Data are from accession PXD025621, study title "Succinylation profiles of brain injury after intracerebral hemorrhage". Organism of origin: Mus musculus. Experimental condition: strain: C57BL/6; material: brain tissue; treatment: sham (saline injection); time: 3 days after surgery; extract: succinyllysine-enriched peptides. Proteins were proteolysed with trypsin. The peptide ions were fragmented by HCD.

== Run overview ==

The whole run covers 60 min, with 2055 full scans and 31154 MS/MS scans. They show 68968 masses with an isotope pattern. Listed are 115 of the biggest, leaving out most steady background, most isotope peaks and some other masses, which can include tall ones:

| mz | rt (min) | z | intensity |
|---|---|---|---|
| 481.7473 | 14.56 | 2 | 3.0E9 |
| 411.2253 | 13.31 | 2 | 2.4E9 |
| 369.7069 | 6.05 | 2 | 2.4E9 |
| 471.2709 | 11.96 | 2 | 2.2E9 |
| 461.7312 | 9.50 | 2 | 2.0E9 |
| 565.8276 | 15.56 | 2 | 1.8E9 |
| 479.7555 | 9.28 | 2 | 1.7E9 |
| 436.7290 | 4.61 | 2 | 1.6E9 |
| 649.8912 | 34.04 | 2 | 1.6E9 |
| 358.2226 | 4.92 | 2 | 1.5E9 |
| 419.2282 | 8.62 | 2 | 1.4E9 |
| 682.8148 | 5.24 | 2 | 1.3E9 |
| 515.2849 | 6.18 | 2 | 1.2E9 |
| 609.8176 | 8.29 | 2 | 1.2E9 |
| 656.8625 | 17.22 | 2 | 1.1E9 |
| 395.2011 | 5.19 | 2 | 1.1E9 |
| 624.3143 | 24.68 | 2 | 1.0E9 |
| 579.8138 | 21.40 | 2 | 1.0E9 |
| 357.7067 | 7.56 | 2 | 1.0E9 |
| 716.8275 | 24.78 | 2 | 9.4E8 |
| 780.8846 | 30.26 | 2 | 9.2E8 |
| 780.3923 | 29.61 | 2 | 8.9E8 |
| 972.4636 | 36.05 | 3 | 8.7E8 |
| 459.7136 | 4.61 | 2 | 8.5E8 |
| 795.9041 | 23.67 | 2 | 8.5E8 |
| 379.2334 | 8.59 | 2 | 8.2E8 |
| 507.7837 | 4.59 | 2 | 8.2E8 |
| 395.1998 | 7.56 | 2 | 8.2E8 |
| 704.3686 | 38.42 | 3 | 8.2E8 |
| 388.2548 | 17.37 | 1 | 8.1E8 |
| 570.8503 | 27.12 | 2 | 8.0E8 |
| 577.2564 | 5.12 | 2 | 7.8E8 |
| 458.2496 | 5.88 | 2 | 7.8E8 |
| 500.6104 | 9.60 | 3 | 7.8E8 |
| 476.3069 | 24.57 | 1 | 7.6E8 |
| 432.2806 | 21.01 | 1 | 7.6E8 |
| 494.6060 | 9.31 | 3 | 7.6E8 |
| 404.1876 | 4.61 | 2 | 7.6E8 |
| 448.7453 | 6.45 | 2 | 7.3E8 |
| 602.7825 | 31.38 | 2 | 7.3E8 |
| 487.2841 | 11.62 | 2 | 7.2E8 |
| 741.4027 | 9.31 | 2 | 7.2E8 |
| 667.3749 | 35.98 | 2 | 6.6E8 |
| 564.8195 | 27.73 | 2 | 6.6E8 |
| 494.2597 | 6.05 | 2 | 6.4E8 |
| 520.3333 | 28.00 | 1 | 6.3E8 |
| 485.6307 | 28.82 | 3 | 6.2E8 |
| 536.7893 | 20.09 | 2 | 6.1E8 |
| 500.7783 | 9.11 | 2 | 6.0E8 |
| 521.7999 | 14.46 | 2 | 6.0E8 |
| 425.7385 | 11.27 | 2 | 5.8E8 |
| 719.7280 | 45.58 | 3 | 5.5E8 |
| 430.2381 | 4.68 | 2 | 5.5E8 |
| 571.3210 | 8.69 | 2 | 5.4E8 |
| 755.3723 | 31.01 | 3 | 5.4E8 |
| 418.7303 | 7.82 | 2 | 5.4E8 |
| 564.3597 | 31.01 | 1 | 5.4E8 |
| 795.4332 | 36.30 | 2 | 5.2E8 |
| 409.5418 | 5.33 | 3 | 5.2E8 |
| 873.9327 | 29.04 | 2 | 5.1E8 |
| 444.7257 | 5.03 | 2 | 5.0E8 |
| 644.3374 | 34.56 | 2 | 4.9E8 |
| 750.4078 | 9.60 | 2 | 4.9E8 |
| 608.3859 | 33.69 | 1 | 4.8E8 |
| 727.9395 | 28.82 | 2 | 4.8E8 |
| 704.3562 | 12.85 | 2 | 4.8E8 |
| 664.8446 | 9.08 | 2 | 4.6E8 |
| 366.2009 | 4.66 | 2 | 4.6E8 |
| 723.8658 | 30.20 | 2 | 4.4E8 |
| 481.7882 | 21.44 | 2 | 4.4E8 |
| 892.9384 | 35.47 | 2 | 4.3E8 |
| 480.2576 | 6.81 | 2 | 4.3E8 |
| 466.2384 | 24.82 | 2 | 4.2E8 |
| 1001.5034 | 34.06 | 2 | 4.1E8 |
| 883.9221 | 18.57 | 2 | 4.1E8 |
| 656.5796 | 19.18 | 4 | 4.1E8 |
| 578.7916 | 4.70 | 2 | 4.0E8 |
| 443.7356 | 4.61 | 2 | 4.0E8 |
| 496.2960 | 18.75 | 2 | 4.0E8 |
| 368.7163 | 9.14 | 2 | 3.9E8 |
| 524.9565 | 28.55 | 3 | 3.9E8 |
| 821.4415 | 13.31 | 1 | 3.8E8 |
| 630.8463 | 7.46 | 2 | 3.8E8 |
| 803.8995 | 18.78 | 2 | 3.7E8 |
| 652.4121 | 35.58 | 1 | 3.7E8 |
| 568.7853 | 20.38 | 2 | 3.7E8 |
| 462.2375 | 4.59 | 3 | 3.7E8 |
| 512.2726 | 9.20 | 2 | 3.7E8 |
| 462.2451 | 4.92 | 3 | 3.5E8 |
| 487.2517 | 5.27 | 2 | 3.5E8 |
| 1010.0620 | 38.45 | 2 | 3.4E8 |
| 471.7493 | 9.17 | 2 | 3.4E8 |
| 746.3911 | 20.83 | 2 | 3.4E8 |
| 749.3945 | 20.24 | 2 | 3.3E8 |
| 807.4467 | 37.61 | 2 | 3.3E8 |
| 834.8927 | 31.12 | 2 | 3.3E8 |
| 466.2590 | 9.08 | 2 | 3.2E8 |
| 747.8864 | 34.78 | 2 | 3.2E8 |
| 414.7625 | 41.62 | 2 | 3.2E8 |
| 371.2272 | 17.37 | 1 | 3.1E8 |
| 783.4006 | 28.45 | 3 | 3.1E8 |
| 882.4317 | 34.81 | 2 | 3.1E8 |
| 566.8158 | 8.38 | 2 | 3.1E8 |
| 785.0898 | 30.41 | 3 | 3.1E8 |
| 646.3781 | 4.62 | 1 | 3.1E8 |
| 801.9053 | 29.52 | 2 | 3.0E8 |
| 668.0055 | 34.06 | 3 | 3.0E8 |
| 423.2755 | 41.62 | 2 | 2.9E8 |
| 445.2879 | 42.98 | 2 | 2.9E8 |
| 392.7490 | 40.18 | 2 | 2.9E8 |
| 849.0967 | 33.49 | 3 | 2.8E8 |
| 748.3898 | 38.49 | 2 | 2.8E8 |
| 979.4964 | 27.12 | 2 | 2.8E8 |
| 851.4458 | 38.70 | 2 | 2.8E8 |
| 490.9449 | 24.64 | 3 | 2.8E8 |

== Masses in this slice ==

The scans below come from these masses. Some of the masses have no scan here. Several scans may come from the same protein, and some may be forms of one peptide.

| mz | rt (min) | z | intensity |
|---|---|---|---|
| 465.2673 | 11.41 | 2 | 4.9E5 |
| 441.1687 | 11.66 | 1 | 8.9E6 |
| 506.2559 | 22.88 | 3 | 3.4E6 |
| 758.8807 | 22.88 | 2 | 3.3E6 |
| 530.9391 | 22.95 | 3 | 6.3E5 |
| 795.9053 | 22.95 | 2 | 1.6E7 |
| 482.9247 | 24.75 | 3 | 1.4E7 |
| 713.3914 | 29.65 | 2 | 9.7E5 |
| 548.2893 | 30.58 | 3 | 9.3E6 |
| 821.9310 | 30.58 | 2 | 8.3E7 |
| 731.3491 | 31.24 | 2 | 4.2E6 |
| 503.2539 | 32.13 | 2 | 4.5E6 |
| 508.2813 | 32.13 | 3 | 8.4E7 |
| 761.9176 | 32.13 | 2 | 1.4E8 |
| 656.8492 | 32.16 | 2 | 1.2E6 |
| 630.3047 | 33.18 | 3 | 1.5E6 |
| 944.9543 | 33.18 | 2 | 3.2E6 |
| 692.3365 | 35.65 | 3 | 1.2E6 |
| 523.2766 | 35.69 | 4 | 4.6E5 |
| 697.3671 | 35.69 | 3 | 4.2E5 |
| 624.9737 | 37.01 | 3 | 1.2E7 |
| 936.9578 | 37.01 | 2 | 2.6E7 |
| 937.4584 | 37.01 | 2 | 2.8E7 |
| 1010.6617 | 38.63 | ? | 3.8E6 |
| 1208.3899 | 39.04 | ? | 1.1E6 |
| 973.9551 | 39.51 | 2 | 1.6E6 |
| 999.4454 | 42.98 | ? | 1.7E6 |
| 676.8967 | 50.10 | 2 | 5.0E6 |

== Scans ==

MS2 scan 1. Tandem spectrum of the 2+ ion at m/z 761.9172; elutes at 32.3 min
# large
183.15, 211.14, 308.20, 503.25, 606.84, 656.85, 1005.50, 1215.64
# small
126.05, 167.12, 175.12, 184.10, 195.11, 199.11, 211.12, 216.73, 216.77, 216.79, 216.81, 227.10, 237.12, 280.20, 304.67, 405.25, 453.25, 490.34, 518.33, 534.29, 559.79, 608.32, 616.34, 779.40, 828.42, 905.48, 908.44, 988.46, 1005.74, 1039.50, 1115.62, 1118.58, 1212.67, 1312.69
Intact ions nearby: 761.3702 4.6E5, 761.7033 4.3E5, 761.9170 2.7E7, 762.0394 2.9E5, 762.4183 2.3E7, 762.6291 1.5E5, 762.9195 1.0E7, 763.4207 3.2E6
Fragment ions: 167.12 is internal-PP-CO | 175.12 is y1 | 183.15 is a2 | 195.11 is internal-PP | 199.11 is internal-PE-CO | 211.14 is b2 | 227.10 is internal-PE | 280.20 is a3 | 308.20 is b3 | 405.25 is b4 | 490.34 is a5 | 503.25 is y8++ | 518.33 is b5 | 534.29 is internal-PPLPE | 559.79 is y9++ | 608.32 is y10++ | 616.34 is y5 | 656.85 is y11++ | 779.40 is y6 | 908.44 is y7 | 988.46 is y8-NH3 | 1005.50 is y8 | 1118.58 is y9 | 1215.64 is y10 | 1312.69 is y11
Call: PLPPLPEYGGK(+100.02)VR
Confidence: 0.90
Source protein: ATP synthase peripheral stalk subunit b, mitochondrial (Atp5pb, Q9CQQ7)

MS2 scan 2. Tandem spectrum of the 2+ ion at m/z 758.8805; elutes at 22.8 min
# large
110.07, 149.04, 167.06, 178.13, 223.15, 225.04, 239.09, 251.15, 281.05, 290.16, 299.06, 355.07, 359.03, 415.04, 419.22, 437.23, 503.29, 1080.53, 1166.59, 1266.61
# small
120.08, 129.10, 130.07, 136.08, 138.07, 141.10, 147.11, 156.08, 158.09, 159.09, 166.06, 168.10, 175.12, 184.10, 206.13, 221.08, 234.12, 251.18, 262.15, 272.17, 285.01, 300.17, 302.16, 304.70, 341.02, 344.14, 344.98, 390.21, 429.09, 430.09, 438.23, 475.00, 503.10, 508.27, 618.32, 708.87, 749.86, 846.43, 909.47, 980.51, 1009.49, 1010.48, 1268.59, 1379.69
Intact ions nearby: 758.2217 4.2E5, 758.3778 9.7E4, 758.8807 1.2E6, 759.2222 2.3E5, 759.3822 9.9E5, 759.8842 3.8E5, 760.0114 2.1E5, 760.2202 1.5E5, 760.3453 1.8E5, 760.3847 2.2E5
Fragment ions: 110.07 is H immonium | 136.08 is Y immonium | 158.09 is y1-NH3 | 159.09 is W immonium | 175.12 is y1 | 223.15 is a2 | 251.15 is b2 | 262.15 is y2 | 272.17 is internal-LW-CO | 300.17 is internal-LW | 344.14 is internal-K(+100.02)D | 390.21 is y3 | 419.22 is b3-H2O | 437.23 is b3 | 503.29 is y4 | 508.27 is b4 | 618.32 is y5 | 846.43 is y6 | 1009.49 is y7 | 1080.53 is y8 | 1266.61 is y9 | 1379.69 is y10
Call: HLWAYK(+100.02)DLQSR
Confidence: 0.90
Source protein: Protein NipSnap homolog 1 (Nipsnap1, O55125)

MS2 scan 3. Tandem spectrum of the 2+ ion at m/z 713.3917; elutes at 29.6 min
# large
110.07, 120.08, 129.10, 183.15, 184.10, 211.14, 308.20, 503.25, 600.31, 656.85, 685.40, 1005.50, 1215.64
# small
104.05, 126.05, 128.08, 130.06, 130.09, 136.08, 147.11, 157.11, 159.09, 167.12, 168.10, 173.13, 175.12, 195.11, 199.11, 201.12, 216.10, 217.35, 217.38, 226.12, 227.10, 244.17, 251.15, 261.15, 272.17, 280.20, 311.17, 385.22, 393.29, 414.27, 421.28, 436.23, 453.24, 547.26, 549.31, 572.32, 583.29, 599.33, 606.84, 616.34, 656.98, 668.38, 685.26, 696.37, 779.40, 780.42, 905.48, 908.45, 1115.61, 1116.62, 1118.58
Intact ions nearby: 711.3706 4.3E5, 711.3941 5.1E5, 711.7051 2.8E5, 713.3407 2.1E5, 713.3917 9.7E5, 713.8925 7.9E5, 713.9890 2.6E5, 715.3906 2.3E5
Relative to scan 1, the neutral mass is about 97.05 Da lighter. Shared peaks include scan 1's y5, y6, y7, y8, y8++, y9, y10 and y11++. Shifted by that mass: that scan's b3 to 211.14 (b2 here), b4 to 308.20 (b3 here), b5 to 421.28 (b4 here).
Fragment ions: 136.08 is Y immonium | 157.11 is y1-H2O | 167.12 is internal-PP-CO | 175.12 is y1 | 183.15 is a2 | 195.11 is internal-PP | 199.11 is internal-PE-CO | 211.14 is b2 | 227.10 is internal-PE | 280.20 is a3 | 308.20 is b3 | 393.29 is a4 | 421.28 is b4 | 503.25 is y8++ | 616.34 is y5 | 656.85 is y11++ | 779.40 is y6 | 908.45 is y7 | 1005.50 is y8 | 1118.58 is y9 | 1215.64 is y10
Call: LPPLPEYGGK(+100.02)VR
Confidence: 0.90
Source protein: ATP synthase peripheral stalk subunit b, mitochondrial (Atp5pb, Q9CQQ7)

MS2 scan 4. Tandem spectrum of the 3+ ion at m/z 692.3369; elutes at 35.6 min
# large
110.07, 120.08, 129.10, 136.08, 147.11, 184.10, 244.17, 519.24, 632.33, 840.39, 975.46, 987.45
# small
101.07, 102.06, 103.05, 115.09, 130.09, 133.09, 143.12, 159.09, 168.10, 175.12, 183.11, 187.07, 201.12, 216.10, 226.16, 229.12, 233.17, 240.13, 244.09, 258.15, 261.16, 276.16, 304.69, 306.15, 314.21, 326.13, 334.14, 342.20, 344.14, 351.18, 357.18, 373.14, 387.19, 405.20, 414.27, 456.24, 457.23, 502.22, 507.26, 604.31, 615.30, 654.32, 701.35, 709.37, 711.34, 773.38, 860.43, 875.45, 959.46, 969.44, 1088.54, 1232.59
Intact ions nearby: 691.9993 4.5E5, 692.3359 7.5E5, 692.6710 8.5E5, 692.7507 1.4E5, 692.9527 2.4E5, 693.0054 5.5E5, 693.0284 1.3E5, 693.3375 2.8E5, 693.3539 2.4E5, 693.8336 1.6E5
Fragment ions: 102.06 is E immonium | 120.08 is F immonium | 129.10 is y1-H2O | 130.09 is y1-NH3 | 136.08 is Y immonium | 147.11 is y1 | 187.07 is internal-GE | 201.12 is internal-ID-CO | 216.10 is internal-GAS | 229.12 is internal-ID | 233.17 is internal-FI-CO | 244.09 is internal-NE | 258.15 is y2-H2O | 261.16 is internal-FI | 276.16 is y2 | 306.15 is internal-ASF | 314.21 is internal-K(+100.02)L-CO | 334.14 is internal-FGE | 342.20 is internal-K(+100.02)L | 344.14 is internal-DK(+100.02) | 357.18 is internal-LNE | 373.14 is internal-NEE | 387.19 is y3-H2O | 405.20 is y3 | 456.24 is internal-K(+100.02)LN | 502.22 is y4-NH3 | 507.26 is b5 | 519.24 is y4 | 615.30 is y5-NH3 | 632.33 is y5 | 654.32 is b6 | 711.34 is b7 | 840.39 is b8 | 860.43 is y6 | 959.46 is a9 | 969.44 is b9-H2O | 975.46 is y7 | 987.45 is b9 | 1088.54 is y8
Call: KYGASFGEFIDK(+100.02)LNEEK
Confidence: 0.99
Source protein: ATP synthase peripheral stalk subunit b, mitochondrial (Atp5pb, Q9CQQ7)

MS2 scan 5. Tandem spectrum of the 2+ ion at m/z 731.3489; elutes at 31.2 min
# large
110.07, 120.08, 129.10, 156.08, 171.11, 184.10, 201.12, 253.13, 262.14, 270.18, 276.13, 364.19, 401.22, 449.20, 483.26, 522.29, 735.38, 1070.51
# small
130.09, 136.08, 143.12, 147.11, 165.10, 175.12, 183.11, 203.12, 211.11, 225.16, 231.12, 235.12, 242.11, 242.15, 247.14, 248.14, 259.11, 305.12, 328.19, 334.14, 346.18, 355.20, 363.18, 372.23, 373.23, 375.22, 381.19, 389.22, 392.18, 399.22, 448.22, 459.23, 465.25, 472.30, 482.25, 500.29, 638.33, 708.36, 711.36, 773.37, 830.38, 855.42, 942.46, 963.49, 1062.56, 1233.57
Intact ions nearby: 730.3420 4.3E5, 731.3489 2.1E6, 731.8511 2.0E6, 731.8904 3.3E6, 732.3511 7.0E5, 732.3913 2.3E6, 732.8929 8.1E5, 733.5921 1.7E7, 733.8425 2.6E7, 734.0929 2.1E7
Fragment ions: 120.08 is F immonium | 129.10 is y1-H2O | 130.09 is y1-NH3 | 136.08 is Y immonium | 147.11 is y1 | 201.12 is a1 | 262.14 is y2 | 334.14 is internal-FGE | 364.19 is a2 | 375.22 is y3 | 392.18 is b2 | 449.20 is b3 | 522.29 is y4 | 708.36 is y6 | 855.42 is y7 | 942.46 is y8 | 1070.51 is y10
Call: K(+100.02)YGASFGEFIDK
Confidence: 0.99
Source protein: ATP synthase peripheral stalk subunit b, mitochondrial (Atp5pb, Q9CQQ7)

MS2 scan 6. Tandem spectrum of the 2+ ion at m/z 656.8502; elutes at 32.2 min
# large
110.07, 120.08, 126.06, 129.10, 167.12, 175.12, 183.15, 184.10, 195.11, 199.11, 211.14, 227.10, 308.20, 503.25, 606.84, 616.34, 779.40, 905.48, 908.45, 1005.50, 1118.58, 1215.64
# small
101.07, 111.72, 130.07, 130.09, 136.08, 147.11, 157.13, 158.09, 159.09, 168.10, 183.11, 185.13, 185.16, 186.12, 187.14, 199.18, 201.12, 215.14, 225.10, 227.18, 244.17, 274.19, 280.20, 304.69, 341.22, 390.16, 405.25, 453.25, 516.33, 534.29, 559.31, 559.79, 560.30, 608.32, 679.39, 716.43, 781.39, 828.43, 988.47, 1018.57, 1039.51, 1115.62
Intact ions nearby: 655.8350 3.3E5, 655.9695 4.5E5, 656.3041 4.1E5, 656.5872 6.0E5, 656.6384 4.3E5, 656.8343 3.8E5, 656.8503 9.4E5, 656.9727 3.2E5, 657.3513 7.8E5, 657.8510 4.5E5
Compared with scan 3, this peptide measures about 113.08 Da lighter. Recurring here: scan 3's y1, y5, y6, y7, y8, y8++, y9 and y10. Moved by the same mass: that scan's b3 to 195.11 (b2 here), b4 to 308.20 (b3 here).
Fragment ions: 136.08 is Y immonium | 158.09 is y1-NH3 | 167.12 is a2 | 175.12 is y1 | 183.15 is internal-PL-CO | 195.11 is b2 | 199.11 is internal-PE-CO | 211.14 is internal-PL | 227.10 is internal-PE | 274.19 is y2 | 280.20 is a3 | 308.20 is b3 | 390.16 is internal-PEY | 405.25 is b4 | 503.25 is y8++ | 534.29 is b5 | 559.79 is y9++ | 608.32 is y10++ | 616.34 is y5 | 779.40 is y6 | 908.45 is y7 | 988.47 is y8-NH3 | 1005.50 is y8 | 1039.51 is b9 | 1118.58 is y9 | 1215.64 is y10
Call: PPLPEYGGK(+100.02)VR
Confidence: 0.90
Source protein: ATP synthase peripheral stalk subunit b, mitochondrial (Atp5pb, Q9CQQ7)

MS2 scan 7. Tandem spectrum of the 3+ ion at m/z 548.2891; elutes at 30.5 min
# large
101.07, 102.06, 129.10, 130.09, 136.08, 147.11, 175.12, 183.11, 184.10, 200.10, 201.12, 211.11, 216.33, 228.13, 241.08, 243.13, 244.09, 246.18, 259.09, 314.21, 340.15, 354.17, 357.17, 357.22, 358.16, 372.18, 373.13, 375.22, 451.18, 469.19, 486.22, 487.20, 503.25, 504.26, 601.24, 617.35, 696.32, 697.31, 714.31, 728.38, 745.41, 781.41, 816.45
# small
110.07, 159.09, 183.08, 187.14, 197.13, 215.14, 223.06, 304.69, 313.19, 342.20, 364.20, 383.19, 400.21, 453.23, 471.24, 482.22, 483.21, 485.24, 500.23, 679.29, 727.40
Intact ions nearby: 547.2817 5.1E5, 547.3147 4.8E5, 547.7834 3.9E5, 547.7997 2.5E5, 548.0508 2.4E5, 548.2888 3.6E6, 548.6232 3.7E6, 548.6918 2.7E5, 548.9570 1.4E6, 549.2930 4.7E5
Fragment ions: 101.07 is Q immonium | 102.06 is E immonium | 129.10 is y1-H2O | 130.09 is y1-NH3 | 147.11 is y1 | 200.10 is internal-AQ | 211.11 is b2-NH3 | 215.14 is internal-LE-CO | 228.13 is b2 | 241.08 is internal-EE-H2O | 243.13 is internal-LE | 244.09 is internal-NE | 246.18 is y2 | 259.09 is internal-EE | 313.19 is internal-IAQ | 314.21 is internal-K(+100.02)I-CO | 340.15 is b3-NH3 | 342.20 is internal-K(+100.02)I | 354.17 is internal-LEE-H2O | 358.16 is internal-EK(+100.02) | 364.20 is y6-H2O++ | 372.18 is internal-LEE | 373.13 is internal-NEE | 375.22 is y3 | 400.21 is y7-NH3++ | 453.23 is internal-EK(+100.02)I-H2O | 469.19 is b4-NH3 | 471.24 is internal-EK(+100.02)I | 486.22 is b4 | 487.20 is internal-EEK(+100.02) | 500.23 is internal-QLEE | 504.26 is y4 | 601.24 is internal-NEEK(+100.02) | 617.35 is y5 | 696.32 is b5-H2O | 697.31 is b5-NH3 | 727.40 is y6-H2O | 728.38 is y6-NH3 | 745.41 is y6 | 816.45 is y7
Call: LNEEK(+100.02)IAQLEEVK
Confidence: 0.99
Source protein: ATP synthase peripheral stalk subunit b, mitochondrial (Atp5pb, Q9CQQ7)

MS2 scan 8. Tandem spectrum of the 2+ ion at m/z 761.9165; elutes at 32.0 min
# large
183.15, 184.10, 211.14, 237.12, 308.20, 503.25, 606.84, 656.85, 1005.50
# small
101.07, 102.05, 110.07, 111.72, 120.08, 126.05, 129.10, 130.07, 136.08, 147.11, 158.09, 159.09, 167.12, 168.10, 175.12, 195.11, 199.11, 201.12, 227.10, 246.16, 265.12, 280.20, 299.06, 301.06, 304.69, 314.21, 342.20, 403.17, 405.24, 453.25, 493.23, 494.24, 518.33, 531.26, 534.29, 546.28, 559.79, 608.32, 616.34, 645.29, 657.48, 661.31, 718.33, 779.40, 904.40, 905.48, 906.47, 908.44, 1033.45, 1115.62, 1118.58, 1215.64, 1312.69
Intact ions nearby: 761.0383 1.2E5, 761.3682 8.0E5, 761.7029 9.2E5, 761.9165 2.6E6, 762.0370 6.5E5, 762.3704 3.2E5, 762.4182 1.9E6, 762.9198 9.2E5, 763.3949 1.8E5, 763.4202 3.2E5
The same precursor as scan 1 and at about the same time. Recurring here: that scan's y8, y8++, y9, y9++, y10, y10++, y11 and y11++.
Fragment ions: 102.05 is E immonium | 136.08 is Y immonium | 158.09 is y1-NH3 | 167.12 is internal-PP-CO | 175.12 is y1 | 183.15 is a2 | 195.11 is internal-PP | 199.11 is internal-PE-CO | 211.14 is b2 | 227.10 is internal-PE | 280.20 is a3 | 308.20 is b3 | 405.24 is b4 | 503.25 is y8++ | 518.33 is b5 | 534.29 is internal-PPLPE | 559.79 is y9++ | 608.32 is y10++ | 616.34 is y5 | 656.85 is y11++ | 779.40 is y6 | 908.44 is y7 | 1005.50 is y8 | 1118.58 is y9 | 1215.64 is y10 | 1312.69 is y11
Call: PLPPLPEYGGK(+100.02)VR
Confidence: 0.90
Source protein: ATP synthase peripheral stalk subunit b, mitochondrial (Atp5pb, Q9CQQ7)

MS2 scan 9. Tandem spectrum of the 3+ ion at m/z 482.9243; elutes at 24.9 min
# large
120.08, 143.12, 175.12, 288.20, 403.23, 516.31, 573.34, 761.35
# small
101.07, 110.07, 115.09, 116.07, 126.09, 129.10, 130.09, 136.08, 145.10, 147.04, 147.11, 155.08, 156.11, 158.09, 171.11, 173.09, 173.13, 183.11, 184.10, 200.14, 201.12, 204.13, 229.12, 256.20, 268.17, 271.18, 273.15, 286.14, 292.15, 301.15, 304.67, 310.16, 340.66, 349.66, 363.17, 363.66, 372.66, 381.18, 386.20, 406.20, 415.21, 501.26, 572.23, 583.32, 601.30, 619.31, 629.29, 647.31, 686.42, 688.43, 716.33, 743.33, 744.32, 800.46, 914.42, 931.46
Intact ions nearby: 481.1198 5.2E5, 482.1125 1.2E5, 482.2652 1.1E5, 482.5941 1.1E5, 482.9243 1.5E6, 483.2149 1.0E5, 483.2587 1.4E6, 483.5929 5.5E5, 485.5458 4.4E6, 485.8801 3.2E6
Fragment ions: 101.07 is a1 | 158.09 is y1-NH3 | 175.12 is y1 | 200.14 is a2 | 372.66 is b6-NH3++ | 381.18 is b6++ | 386.20 is y2-NH3 | 403.23 is y2 | 516.31 is y3 | 686.42 is y5 | 743.33 is b6-H2O | 744.32 is b6-NH3 | 761.35 is b6 | 914.42 is b8-NH3 | 931.46 is b8
Call: QVKEM(+15.99)EGILK(+100.02)R
Confidence: 0.35
Not ruled out: something unlisted [0.65]
Source protein: Centrosomal protein of 162 kDa (Cep162, Q6ZQ06), if the peptide is right

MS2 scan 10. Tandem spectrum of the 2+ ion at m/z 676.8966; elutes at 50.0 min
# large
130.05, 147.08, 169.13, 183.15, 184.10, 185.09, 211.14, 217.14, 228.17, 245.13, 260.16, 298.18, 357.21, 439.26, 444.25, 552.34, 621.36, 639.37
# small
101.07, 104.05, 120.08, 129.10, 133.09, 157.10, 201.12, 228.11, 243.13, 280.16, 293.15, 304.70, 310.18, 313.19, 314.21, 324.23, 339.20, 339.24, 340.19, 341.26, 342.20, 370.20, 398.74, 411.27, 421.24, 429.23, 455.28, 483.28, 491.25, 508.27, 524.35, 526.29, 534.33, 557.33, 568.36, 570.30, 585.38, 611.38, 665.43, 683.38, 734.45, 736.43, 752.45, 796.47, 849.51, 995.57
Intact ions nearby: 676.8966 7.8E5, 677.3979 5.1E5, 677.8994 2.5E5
Fragment ions: 101.07 is Q immonium | 104.05 is M immonium | 130.05 is y1-NH3 | 147.08 is y1 | 157.10 is internal-SP-CO | 183.15 is internal-IP-CO | 185.09 is internal-SP | 201.12 is internal-IS | 211.14 is internal-IP | 217.14 is a2 | 243.13 is y2-NH3 | 245.13 is b2 | 260.16 is y2 | 280.16 is internal-ISP-H2O | 298.18 is internal-ISP | 314.21 is internal-LK(+100.02)-CO | 324.23 is internal-IPL | 339.20 is y3-H2O | 340.19 is y3-NH3 | 342.20 is internal-LK(+100.02) | 357.21 is y3 | 398.74 is b6++ | 429.23 is internal-K(+100.02)IS | 439.26 is internal-PLK(+100.02) | 444.25 is y4 | 526.29 is internal-K(+100.02)ISP | 552.34 is internal-IPLK(+100.02) | 557.33 is y5 | 568.36 is b5 | 639.37 is internal-PLK(+100.02)IS | 736.43 is internal-PLK(+100.02)ISP | 796.47 is b6 | 995.57 is y8
Call: IMIPLK(+100.02)ISPLQ
Confidence: 0.99
Source protein: Protein NipSnap homolog 1 (Nipsnap1, O55125)

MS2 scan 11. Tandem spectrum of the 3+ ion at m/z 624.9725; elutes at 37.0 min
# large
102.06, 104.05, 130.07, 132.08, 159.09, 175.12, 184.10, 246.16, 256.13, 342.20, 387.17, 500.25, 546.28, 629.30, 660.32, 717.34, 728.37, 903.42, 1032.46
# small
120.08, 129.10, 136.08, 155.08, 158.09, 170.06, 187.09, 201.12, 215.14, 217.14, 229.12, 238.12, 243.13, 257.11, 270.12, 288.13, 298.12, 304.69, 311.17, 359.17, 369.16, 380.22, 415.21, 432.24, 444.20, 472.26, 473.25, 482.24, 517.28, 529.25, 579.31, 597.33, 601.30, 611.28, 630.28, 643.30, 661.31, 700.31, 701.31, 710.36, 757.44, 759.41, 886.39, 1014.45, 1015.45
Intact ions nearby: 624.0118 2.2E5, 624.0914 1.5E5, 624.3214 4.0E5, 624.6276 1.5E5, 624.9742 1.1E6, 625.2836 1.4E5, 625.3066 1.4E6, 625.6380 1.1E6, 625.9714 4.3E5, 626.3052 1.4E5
Fragment ions: 102.06 is E immonium | 104.05 is M immonium | 155.08 is internal-PG | 158.09 is y1-NH3 | 159.09 is W immonium | 175.12 is y1 | 215.14 is internal-IE-CO | 238.12 is internal-PGT-H2O | 243.13 is internal-IE | 246.16 is y2 | 256.13 is internal-PGT | 342.20 is b2 | 359.17 is y6++ | 387.17 is internal-PGTM | 432.24 is y3 | 500.25 is internal-PGTMI | 529.25 is y4-NH3 | 546.28 is y4 | 579.31 is b5-H2O | 597.33 is b5 | 629.30 is internal-PGTMIE | 630.28 is y10-NH3++ | 643.30 is y5-NH3 | 660.32 is y5 | 700.31 is y6-NH3 | 710.36 is b6-H2O | 717.34 is y6 | 728.37 is b6 | 886.39 is y7-NH3 | 903.42 is y7 | 1014.45 is y8-H2O | 1032.46 is y8
Call: LK(+100.02)PGTMIEWGNNWAR
Confidence: 0.99
Source protein: Protein NipSnap homolog 1 (Nipsnap1, O55125)

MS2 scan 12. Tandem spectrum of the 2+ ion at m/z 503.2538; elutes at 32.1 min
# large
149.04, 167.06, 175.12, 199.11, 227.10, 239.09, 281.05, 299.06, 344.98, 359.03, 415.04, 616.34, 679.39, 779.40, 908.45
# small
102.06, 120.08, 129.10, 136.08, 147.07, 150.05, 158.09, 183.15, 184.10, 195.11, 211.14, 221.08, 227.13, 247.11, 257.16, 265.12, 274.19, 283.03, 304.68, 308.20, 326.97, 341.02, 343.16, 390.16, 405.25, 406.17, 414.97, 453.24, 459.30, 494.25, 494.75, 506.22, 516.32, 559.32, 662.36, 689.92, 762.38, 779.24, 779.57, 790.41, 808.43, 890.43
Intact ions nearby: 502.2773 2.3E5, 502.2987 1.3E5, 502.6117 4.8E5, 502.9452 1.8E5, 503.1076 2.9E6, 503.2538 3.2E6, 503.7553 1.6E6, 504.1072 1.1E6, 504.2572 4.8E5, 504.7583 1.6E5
Relative to scan 6, the neutral mass is about 307.19 Da lighter. Shared peaks include that scan's y1, y2, y5, y6 and y7. Shifted by that mass: scan 6's b5 to 227.10 (b2 here).
Fragment ions: 102.06 is E immonium | 136.08 is Y immonium | 158.09 is y1-NH3 | 175.12 is y1 | 199.11 is a2 | 227.10 is b2 | 257.16 is y2-NH3 | 274.19 is y2 | 343.16 is internal-GGK(+100.02) | 390.16 is b3 | 494.25 is precursor-H2O++ | 494.75 is precursor-H2O++ 13C | 506.22 is internal-YGGK(+100.02) | 559.32 is y4 | 616.34 is y5 | 762.38 is y6-NH3 | 779.40 is y6 | 890.43 is y7-H2O | 908.45 is y7
Call: PEYGGK(+100.02)VR
Confidence: 0.90
Source protein: ATP synthase peripheral stalk subunit b, mitochondrial (Atp5pb, Q9CQQ7)

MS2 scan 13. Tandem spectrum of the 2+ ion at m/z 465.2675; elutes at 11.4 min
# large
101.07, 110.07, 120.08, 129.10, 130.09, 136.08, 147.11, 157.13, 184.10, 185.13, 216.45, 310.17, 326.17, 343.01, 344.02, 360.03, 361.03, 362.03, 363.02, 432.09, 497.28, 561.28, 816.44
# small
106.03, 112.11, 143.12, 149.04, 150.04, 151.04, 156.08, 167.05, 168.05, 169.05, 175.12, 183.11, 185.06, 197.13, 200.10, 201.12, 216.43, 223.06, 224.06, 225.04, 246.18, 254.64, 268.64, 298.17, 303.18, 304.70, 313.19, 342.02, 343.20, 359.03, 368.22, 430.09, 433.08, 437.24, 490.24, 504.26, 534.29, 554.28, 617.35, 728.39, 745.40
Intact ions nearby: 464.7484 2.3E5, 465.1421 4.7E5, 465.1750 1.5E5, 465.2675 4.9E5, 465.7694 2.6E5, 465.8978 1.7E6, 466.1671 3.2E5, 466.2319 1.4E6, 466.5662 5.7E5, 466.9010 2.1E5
Compared with scan 7, this peptide measures about 713.33 Da lighter. Shared peaks include that scan's y1, y2, y4, y5, y6 and y7.
Fragment ions: 101.07 is Q immonium | 129.10 is y1-H2O | 130.09 is y1-NH3 | 147.11 is y1 | 157.13 is a2 | 185.13 is b2 | 246.18 is y2 | 313.19 is b3 | 504.26 is y4 | 617.35 is y5 | 728.39 is y6-NH3 | 745.40 is y6 | 816.44 is y7
Call: IAQLEEVK
Confidence: 0.90
Source protein: ATP synthase peripheral stalk subunit b, mitochondrial (Atp5pb, Q9CQQ7)

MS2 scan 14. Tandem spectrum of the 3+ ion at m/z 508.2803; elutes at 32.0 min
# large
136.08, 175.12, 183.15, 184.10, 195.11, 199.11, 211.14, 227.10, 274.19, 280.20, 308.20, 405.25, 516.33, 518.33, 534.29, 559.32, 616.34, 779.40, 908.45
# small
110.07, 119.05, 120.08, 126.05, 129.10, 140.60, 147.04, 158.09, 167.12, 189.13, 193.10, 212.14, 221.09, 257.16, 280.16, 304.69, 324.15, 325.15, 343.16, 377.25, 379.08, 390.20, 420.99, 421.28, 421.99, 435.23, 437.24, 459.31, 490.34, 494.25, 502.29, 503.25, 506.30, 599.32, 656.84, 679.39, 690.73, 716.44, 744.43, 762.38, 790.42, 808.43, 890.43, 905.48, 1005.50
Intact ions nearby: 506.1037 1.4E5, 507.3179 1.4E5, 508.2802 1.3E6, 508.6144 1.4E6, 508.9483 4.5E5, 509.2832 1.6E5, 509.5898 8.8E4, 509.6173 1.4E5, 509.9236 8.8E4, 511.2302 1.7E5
Same neutral mass as scan 8, at another charge and at about the same time. Recurring here: that scan's b5, y1, y5, y6, y7, y8, y8++ and y11++.
Fragment ions: 136.08 is Y immonium | 158.09 is y1-NH3 | 167.12 is internal-PP-CO | 175.12 is y1 | 183.15 is a2 | 193.10 is internal-YG-CO | 195.11 is internal-PP | 199.11 is internal-PE-CO | 211.14 is b2 | 221.09 is internal-YG | 227.10 is internal-PE | 257.16 is y2-NH3 | 274.19 is y2 | 280.16 is y4++ | 280.20 is a3 | 308.20 is b3 | 343.16 is internal-GGK(+100.02) | 377.25 is a4 | 390.20 is y6++ | 405.25 is b4 | 421.28 is internal-LPPL | 437.24 is internal-PLPE | 490.34 is a5 | 494.25 is y8-H2O++ | 502.29 is y3 | 503.25 is y8++ | 518.33 is b5 | 534.29 is internal-PPLPE | 559.32 is y4 | 616.34 is y5 | 656.84 is y11++ | 716.44 is a7 | 744.43 is b7 | 762.38 is y6-NH3 | 779.40 is y6 | 890.43 is y7-H2O | 908.45 is y7 | 1005.50 is y8
Call: PLPPLPEYGGK(+100.02)VR
Confidence: 0.90
Source protein: ATP synthase peripheral stalk subunit b, mitochondrial (Atp5pb, Q9CQQ7)

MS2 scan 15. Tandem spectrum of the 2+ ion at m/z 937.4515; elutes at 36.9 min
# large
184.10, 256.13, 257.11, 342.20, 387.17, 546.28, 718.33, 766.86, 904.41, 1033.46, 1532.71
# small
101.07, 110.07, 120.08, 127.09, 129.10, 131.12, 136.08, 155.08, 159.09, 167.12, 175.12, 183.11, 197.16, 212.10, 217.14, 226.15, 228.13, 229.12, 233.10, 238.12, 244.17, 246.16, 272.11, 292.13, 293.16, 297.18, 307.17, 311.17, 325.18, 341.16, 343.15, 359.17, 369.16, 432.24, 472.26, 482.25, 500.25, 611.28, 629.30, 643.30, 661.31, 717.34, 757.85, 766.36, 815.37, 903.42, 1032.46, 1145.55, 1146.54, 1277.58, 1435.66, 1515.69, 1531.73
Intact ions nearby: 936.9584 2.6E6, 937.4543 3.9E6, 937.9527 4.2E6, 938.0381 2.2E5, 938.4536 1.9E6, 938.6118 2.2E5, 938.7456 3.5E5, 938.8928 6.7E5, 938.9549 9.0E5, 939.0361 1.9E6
Against scan 11, the neutral mass is about 0.99 Da heavier. Recurring here: scan 11's b2, y1, y2, y3 and y4. Shifted by that mass: that scan's y5 to 661.31, y6 to 718.33, y7 to 904.41, y8 to 1033.46.
Fragment ions: 159.09 is W immonium | 175.12 is y1 | 238.12 is internal-PGT-H2O | 246.16 is y2 | 256.13 is internal-PGT | 325.18 is b2-NH3 | 342.20 is b2 | 387.17 is internal-PGTM | 432.24 is y3 | 500.25 is internal-PGTMI | 546.28 is y4 | 661.31 is y5 | 718.33 is y6 | 757.85 is y13-H2O++ | 766.86 is y13++ | 904.41 is y7 | 1033.46 is y8 | 1146.54 is y9 | 1277.58 is y10 | 1435.66 is y12 | 1515.69 is y13-NH3 | 1532.71 is y13
Call: LK(+100.02)PGTMIEWGN(+0.98)NWAR
Confidence: 0.90
Source protein: Protein NipSnap homolog 1 (Nipsnap1, O55125)

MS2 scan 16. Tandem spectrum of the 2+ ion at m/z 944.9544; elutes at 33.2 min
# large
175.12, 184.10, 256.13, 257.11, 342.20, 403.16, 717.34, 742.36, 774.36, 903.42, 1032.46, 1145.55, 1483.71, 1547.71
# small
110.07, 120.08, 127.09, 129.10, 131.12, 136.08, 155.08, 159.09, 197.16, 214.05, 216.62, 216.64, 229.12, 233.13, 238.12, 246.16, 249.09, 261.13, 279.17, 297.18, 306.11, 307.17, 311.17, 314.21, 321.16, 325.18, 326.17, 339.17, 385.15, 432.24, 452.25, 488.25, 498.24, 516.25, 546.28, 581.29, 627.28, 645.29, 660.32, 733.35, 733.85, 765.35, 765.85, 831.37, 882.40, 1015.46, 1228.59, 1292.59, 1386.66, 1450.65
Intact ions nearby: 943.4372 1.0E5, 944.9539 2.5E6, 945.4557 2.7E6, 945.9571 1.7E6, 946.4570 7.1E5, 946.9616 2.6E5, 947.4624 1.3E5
Compared with scan 11, the neutral mass is about 16.00 Da heavier. The peaks in common include scan 11's y1, y2, y3, y4, y5, y6, y7 and y8.
Fragment ions: 127.09 is internal-PG-CO | 155.08 is internal-PG | 159.09 is W immonium | 175.12 is y1 | 233.13 is internal-M(+15.99)I-CO | 238.12 is internal-PGT-H2O | 246.16 is y2 | 249.09 is internal-TM(+15.99) | 256.13 is internal-PGT | 261.13 is internal-M(+15.99)I | 306.11 is internal-GTM(+15.99) | 314.21 is a2 | 325.18 is b2-NH3 | 326.17 is internal-K(+100.02)P | 342.20 is b2 | 403.16 is internal-PGTM(+15.99) | 432.24 is y3 | 516.25 is internal-PGTM(+15.99)I | 546.28 is y4 | 645.29 is internal-PGTM(+15.99)IE | 660.32 is y5 | 717.34 is y6 | 742.36 is y13-CH4SO++ | 765.35 is y13-H2O++ | 765.85 is y13-NH3++ | 774.36 is y13++ | 903.42 is y7 | 1032.46 is y8 | 1145.55 is y9 | 1228.59 is y10-CH4SO | 1292.59 is y10 | 1386.66 is y12-CH4SO | 1450.65 is y12 | 1483.71 is y13-CH4SO | 1547.71 is y13
Call: LK(+100.02)PGTM(+15.99)IEWGNNWAR
Confidence: 0.99
Source protein: Protein NipSnap homolog 1 (Nipsnap1, O55125)

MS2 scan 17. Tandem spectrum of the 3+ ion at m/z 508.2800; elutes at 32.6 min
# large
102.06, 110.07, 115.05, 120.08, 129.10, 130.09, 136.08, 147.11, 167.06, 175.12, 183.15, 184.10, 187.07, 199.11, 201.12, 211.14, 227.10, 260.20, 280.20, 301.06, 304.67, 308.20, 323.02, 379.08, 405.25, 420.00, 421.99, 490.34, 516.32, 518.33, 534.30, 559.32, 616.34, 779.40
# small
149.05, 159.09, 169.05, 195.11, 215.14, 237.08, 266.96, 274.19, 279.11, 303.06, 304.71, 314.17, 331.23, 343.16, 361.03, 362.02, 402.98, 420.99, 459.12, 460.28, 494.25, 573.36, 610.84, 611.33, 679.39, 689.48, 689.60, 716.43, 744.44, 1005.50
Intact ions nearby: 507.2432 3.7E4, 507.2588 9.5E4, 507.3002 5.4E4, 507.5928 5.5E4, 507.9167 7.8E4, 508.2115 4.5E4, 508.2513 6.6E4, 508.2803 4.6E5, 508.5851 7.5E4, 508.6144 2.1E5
The same neutral mass as scan 8, in a different charge state. Recurring here: scan 8's b2, b3, b4, b5, y1, y5, y6 and y8.
Fragment ions: 102.06 is E immonium | 115.05 is internal-GG | 136.08 is Y immonium | 175.12 is y1 | 183.15 is a2 | 195.11 is internal-PP | 199.11 is internal-PE-CO | 211.14 is b2 | 227.10 is internal-PE | 274.19 is y2 | 280.20 is a3 | 308.20 is b3 | 343.16 is internal-GGK(+100.02) | 405.25 is b4 | 490.34 is a5 | 494.25 is y8-H2O++ | 518.33 is b5 | 559.32 is y4 | 616.34 is y5 | 779.40 is y6 | 1005.50 is y8
Call: PLPPLPEYGGK(+100.02)VR
Confidence: 0.90
Source protein: ATP synthase peripheral stalk subunit b, mitochondrial (Atp5pb, Q9CQQ7)

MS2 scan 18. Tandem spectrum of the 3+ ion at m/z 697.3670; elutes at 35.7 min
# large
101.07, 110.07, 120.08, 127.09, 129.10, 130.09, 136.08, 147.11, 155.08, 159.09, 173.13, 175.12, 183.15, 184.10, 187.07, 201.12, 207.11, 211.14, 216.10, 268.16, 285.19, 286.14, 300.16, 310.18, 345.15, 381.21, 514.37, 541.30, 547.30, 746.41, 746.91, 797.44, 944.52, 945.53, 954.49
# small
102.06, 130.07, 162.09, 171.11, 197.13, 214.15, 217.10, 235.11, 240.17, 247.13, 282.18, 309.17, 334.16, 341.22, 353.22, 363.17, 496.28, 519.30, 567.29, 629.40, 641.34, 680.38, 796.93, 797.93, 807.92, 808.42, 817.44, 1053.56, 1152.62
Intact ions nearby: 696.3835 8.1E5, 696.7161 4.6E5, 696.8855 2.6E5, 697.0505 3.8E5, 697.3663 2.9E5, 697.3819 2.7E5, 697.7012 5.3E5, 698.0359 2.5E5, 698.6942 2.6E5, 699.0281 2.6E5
Fragment ions: 101.07 is Q immonium | 102.06 is E immonium | 110.07 is H immonium | 120.08 is F immonium | 129.10 is y1-H2O | 130.09 is y1-NH3 | 136.08 is Y immonium | 147.11 is y1 | 159.09 is W immonium | 207.11 is a2 | 217.10 is b2-H2O | 235.11 is b2 | 300.16 is internal-IGE | 310.18 is y2 | 345.15 is b3-H2O | 363.17 is b3 | 381.21 is y3 | 567.29 is y4 | 680.38 is y5 | 807.92 is y13++ | 808.42 is y13++ 13C | 817.44 is y6 | 954.49 is y7 | 1053.56 is y8 | 1152.62 is y9
Call: FSQIGELYVVHHLWAYK
Confidence: 0.99
Source protein: Protein NipSnap homolog 1 (Nipsnap1, O55125)

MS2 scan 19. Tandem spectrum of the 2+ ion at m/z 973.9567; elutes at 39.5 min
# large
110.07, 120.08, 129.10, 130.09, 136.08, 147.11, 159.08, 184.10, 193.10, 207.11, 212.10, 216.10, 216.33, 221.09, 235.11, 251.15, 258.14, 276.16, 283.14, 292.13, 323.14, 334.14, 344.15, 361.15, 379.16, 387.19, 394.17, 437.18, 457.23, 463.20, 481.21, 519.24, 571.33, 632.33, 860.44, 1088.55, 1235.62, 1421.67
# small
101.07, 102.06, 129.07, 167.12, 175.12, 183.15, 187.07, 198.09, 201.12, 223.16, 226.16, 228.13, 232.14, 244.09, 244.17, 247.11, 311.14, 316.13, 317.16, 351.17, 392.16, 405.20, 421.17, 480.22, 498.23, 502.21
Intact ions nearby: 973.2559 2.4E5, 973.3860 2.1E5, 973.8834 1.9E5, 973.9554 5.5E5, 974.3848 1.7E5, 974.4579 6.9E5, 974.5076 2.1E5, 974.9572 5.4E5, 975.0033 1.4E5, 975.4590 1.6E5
Relative to scan 4, the neutral mass is about 128.09 Da lighter. The peaks in common include scan 4's y1, y2, y3, y4, y5, y6 and y8. Moved by the same mass: that scan's b5 to 379.16 (b4 here).
Fragment ions: 101.07 is internal-GA-CO | 102.06 is E immonium | 120.08 is F immonium | 129.07 is internal-GA | 129.10 is y1-H2O | 130.09 is y1-NH3 | 136.08 is Y immonium | 147.11 is y1 | 159.08 is internal-AS | 187.07 is internal-GE | 193.10 is a2 | 198.09 is internal-GAS-H2O | 207.11 is internal-SF-CO | 216.10 is internal-GAS | 221.09 is b2 | 228.13 is internal-LN | 235.11 is internal-SF | 244.09 is internal-NE | 258.14 is y2-H2O | 276.16 is y2 | 292.13 is b3 | 316.13 is internal-FGE-H2O | 334.14 is internal-FGE | 344.15 is internal-DK(+100.02) | 351.17 is a4 | 361.15 is b4-H2O | 379.16 is b4 | 387.19 is y3-H2O | 405.20 is y3 | 421.17 is internal-SFGE | 457.23 is internal-IDK(+100.02) | 481.21 is internal-FGEF | 502.21 is y4-NH3 | 519.24 is y4 | 632.33 is y5 | 860.44 is y6 | 1088.55 is y8 | 1235.62 is y9 | 1421.67 is y11
Call: YGASFGEFIDK(+100.02)LNEEK
Confidence: 0.99
Source protein: ATP synthase peripheral stalk subunit b, mitochondrial (Atp5pb, Q9CQQ7)

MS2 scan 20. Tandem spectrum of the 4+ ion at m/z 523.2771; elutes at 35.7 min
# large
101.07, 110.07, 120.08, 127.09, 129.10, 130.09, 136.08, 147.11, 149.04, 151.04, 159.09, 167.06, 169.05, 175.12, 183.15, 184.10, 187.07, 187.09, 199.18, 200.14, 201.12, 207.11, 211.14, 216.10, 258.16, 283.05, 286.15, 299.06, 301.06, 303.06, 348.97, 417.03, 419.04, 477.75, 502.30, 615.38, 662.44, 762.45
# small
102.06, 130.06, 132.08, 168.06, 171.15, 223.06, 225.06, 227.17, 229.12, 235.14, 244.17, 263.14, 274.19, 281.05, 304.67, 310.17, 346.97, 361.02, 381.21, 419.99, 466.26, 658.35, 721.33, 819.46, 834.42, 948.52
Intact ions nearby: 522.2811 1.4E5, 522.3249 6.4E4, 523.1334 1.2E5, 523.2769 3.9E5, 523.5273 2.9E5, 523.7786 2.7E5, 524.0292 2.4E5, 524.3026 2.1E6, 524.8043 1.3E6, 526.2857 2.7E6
The same neutral mass as scan 18, at another charge and at about the same time. The peaks in common include that scan's y1, y2 and y3.
Fragment ions: 101.07 is Q immonium | 102.06 is E immonium | 110.07 is H immonium | 120.08 is F immonium | 129.10 is y1-H2O | 130.09 is y1-NH3 | 136.08 is Y immonium | 147.11 is y1 | 159.09 is W immonium | 207.11 is a2 | 310.17 is y2 | 381.21 is y3 | 477.75 is y7++ | 658.35 is y10++
Call: FSQIGELYVVHHLWAYK
Confidence: 0.80
Not ruled out: something unlisted [0.20]
Source protein: Protein NipSnap homolog 1 (Nipsnap1, O55125), if the peptide is right

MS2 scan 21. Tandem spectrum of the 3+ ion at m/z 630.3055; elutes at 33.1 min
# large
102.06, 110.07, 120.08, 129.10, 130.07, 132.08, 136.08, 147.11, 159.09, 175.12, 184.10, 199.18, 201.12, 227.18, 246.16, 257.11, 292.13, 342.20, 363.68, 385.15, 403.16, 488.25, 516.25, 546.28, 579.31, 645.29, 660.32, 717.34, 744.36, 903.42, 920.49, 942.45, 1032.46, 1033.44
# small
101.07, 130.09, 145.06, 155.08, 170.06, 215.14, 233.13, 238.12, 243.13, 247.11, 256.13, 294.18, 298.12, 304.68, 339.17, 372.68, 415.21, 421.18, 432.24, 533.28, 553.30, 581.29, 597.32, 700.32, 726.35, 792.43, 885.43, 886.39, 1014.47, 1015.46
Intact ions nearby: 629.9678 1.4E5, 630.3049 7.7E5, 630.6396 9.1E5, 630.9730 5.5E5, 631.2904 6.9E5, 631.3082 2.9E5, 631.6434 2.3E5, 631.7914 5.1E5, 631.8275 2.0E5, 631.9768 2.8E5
The same neutral mass as scan 16, in a different charge state and at about the same time. Shared peaks include that scan's y1, y2, y3, y4, y5, y6, y7 and y8.
Fragment ions: 102.06 is E immonium | 155.08 is internal-PG | 159.09 is W immonium | 175.12 is y1 | 215.14 is internal-IE-CO | 238.12 is internal-PGT-H2O | 243.13 is internal-IE | 246.16 is y2 | 256.13 is internal-PGT | 342.20 is b2 | 363.68 is b6-H2O++ | 372.68 is b6++ | 403.16 is internal-PGTM(+15.99) | 415.21 is y3-NH3 | 432.24 is y3 | 516.25 is internal-PGTM(+15.99)I | 546.28 is y4 | 579.31 is b5-H2O | 597.32 is b5 | 645.29 is internal-PGTM(+15.99)IE | 660.32 is y5 | 700.32 is y6-NH3 | 717.34 is y6 | 726.35 is b6-H2O | 744.36 is b6 | 886.39 is y7-NH3 | 903.42 is y7 | 1032.46 is y8
Call: LK(+100.02)PGTM(+15.99)IEWGNNWAR
Confidence: 0.99
Source protein: Protein NipSnap homolog 1 (Nipsnap1, O55125)

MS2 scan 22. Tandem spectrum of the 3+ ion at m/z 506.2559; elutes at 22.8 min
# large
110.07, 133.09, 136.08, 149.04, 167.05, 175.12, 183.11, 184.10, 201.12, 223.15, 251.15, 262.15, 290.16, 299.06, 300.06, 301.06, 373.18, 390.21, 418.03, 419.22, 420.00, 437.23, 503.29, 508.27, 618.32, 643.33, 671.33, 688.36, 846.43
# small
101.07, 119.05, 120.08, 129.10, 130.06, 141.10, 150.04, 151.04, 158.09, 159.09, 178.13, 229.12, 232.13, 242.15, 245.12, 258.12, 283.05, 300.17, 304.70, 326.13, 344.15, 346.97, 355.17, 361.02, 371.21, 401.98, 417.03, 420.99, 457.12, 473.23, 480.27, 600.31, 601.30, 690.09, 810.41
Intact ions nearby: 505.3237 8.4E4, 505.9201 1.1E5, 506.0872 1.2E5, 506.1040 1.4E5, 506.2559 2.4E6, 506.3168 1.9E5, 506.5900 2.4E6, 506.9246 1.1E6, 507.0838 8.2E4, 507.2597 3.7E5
The same neutral mass as scan 2, in a different charge state and at about the same time. The peaks in common include that scan's b3, b4, y1, y2, y3, y4, y5 and y6.
Fragment ions: 101.07 is Q immonium | 110.07 is H immonium | 136.08 is Y immonium | 158.09 is y1-NH3 | 159.09 is W immonium | 175.12 is y1 | 201.12 is internal-DL-CO | 223.15 is a2 | 229.12 is internal-DL | 242.15 is internal-LQ | 245.12 is y2-NH3 | 251.15 is b2 | 258.12 is internal-WA | 262.15 is y2 | 300.17 is internal-LW | 344.15 is internal-K(+100.02)D | 371.21 is internal-LWA | 373.18 is y3-NH3 | 390.21 is y3 | 419.22 is b3-H2O | 437.23 is b3 | 480.27 is a4 | 503.29 is y4 | 508.27 is b4 | 600.31 is y5-H2O | 601.30 is y5-NH3 | 618.32 is y5 | 643.33 is a5 | 671.33 is b5 | 846.43 is y6
Call: HLWAYK(+100.02)DLQSR
Confidence: 0.90
Source protein: Protein NipSnap homolog 1 (Nipsnap1, O55125)

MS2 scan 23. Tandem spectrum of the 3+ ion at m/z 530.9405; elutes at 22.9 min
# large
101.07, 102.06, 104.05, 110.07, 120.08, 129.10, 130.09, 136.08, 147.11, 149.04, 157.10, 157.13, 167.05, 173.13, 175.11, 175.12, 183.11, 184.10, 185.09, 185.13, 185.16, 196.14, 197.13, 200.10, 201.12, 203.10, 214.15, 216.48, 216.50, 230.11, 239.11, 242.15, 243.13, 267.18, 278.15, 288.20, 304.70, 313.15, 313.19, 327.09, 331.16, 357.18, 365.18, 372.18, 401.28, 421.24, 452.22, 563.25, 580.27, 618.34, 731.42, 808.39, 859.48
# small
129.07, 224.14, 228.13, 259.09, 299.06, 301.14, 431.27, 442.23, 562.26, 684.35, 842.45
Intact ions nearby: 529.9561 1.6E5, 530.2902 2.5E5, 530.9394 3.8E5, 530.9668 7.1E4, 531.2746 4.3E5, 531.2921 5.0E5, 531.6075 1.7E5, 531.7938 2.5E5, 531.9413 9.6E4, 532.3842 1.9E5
Against scan 13, this peptide measures about 661.28 Da heavier. The peaks in common include that scan's b2, b3 and y1.
Fragment ions: 101.07 is Q immonium | 102.06 is E immonium | 104.05 is M immonium | 129.10 is y1-H2O | 130.09 is y1-NH3 | 147.11 is y1 | 157.13 is a2 | 185.13 is b2 | 278.15 is y2 | 313.19 is b3 | 365.18 is y3 | 372.18 is internal-LEE | 442.23 is internal-AQLE | 452.22 is y4 | 562.26 is y5-H2O | 563.25 is y5-NH3 | 580.27 is y5 | 808.39 is y6
Call: IAQLEEVK(+100.02)QSSMK
Confidence: 0.99
Source protein: ATP synthase peripheral stalk subunit b, mitochondrial (Atp5pb, Q9CQQ7)

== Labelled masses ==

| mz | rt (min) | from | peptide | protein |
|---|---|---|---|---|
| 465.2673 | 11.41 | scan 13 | IAQLEEVK | Atp5pb |
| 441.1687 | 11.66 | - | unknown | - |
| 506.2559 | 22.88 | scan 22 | HLWAYK(+100.02)DLQSR | Nipsnap1 |
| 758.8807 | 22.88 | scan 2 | HLWAYK(+100.02)DLQSR | Nipsnap1 |
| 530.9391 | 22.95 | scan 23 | IAQLEEVK(+100.02)QSSMK | Atp5pb |
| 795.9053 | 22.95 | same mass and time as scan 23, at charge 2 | IAQLEEVK(+100.02)QSSMK | Atp5pb |
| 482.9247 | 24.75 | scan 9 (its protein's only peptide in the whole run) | QVKEM(+15.99)EGILK(+100.02)R (only a guess) | Cep162, if the peptide is right (rests on one peptide) |
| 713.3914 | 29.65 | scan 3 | LPPLPEYGGK(+100.02)VR | Atp5pb |
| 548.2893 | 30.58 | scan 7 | LNEEK(+100.02)IAQLEEVK | Atp5pb |
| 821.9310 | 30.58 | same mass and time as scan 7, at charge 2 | LNEEK(+100.02)IAQLEEVK | Atp5pb |
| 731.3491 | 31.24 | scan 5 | K(+100.02)YGASFGEFIDK | Atp5pb |
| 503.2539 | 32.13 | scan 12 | PEYGGK(+100.02)VR | Atp5pb |
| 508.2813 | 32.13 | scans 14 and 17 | PLPPLPEYGGK(+100.02)VR | Atp5pb |
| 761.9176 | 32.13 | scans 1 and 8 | PLPPLPEYGGK(+100.02)VR | Atp5pb |
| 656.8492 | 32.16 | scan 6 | PPLPEYGGK(+100.02)VR | Atp5pb |
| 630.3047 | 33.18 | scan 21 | LK(+100.02)PGTM(+15.99)IEWGNNWAR | Nipsnap1 |
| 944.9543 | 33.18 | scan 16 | LK(+100.02)PGTM(+15.99)IEWGNNWAR | Nipsnap1 |
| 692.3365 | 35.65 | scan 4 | KYGASFGEFIDK(+100.02)LNEEK | Atp5pb |
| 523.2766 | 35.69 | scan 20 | FSQIGELYVVHHLWAYK (uncertain) | Nipsnap1, if the peptide is right |
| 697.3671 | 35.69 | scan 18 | FSQIGELYVVHHLWAYK | Nipsnap1 |
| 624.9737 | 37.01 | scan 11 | LK(+100.02)PGTMIEWGNNWAR | Nipsnap1 |
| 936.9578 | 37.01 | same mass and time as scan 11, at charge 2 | LK(+100.02)PGTMIEWGNNWAR | Nipsnap1 |
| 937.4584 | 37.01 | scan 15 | LK(+100.02)PGTMIEWGN(+0.98)NWAR | Nipsnap1 |
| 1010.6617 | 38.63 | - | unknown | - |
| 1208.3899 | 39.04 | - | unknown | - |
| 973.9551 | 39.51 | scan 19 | YGASFGEFIDK(+100.02)LNEEK | Atp5pb |
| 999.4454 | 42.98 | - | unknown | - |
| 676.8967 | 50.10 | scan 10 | IMIPLK(+100.02)ISPLQ | Nipsnap1 |

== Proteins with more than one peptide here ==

- Scans 1, 3, 4, 5, 6, 7, 8, 12, 13, 14, 17, 19 and 23: 10 peptides of ATP synthase peripheral stalk subunit b, mitochondrial (Atp5pb, Q9CQQ7). These scans cover residues 43-55 and 115-144 of its 256 residues.
- Scans 2, 10, 11, 15, 16, 18, 21 and 22: 4 peptides of Protein NipSnap homolog 1 (Nipsnap1, O55125). These scans cover residues 192-206, 222-243 and 274-284 of its 284 residues. Scan 20 may belong here too.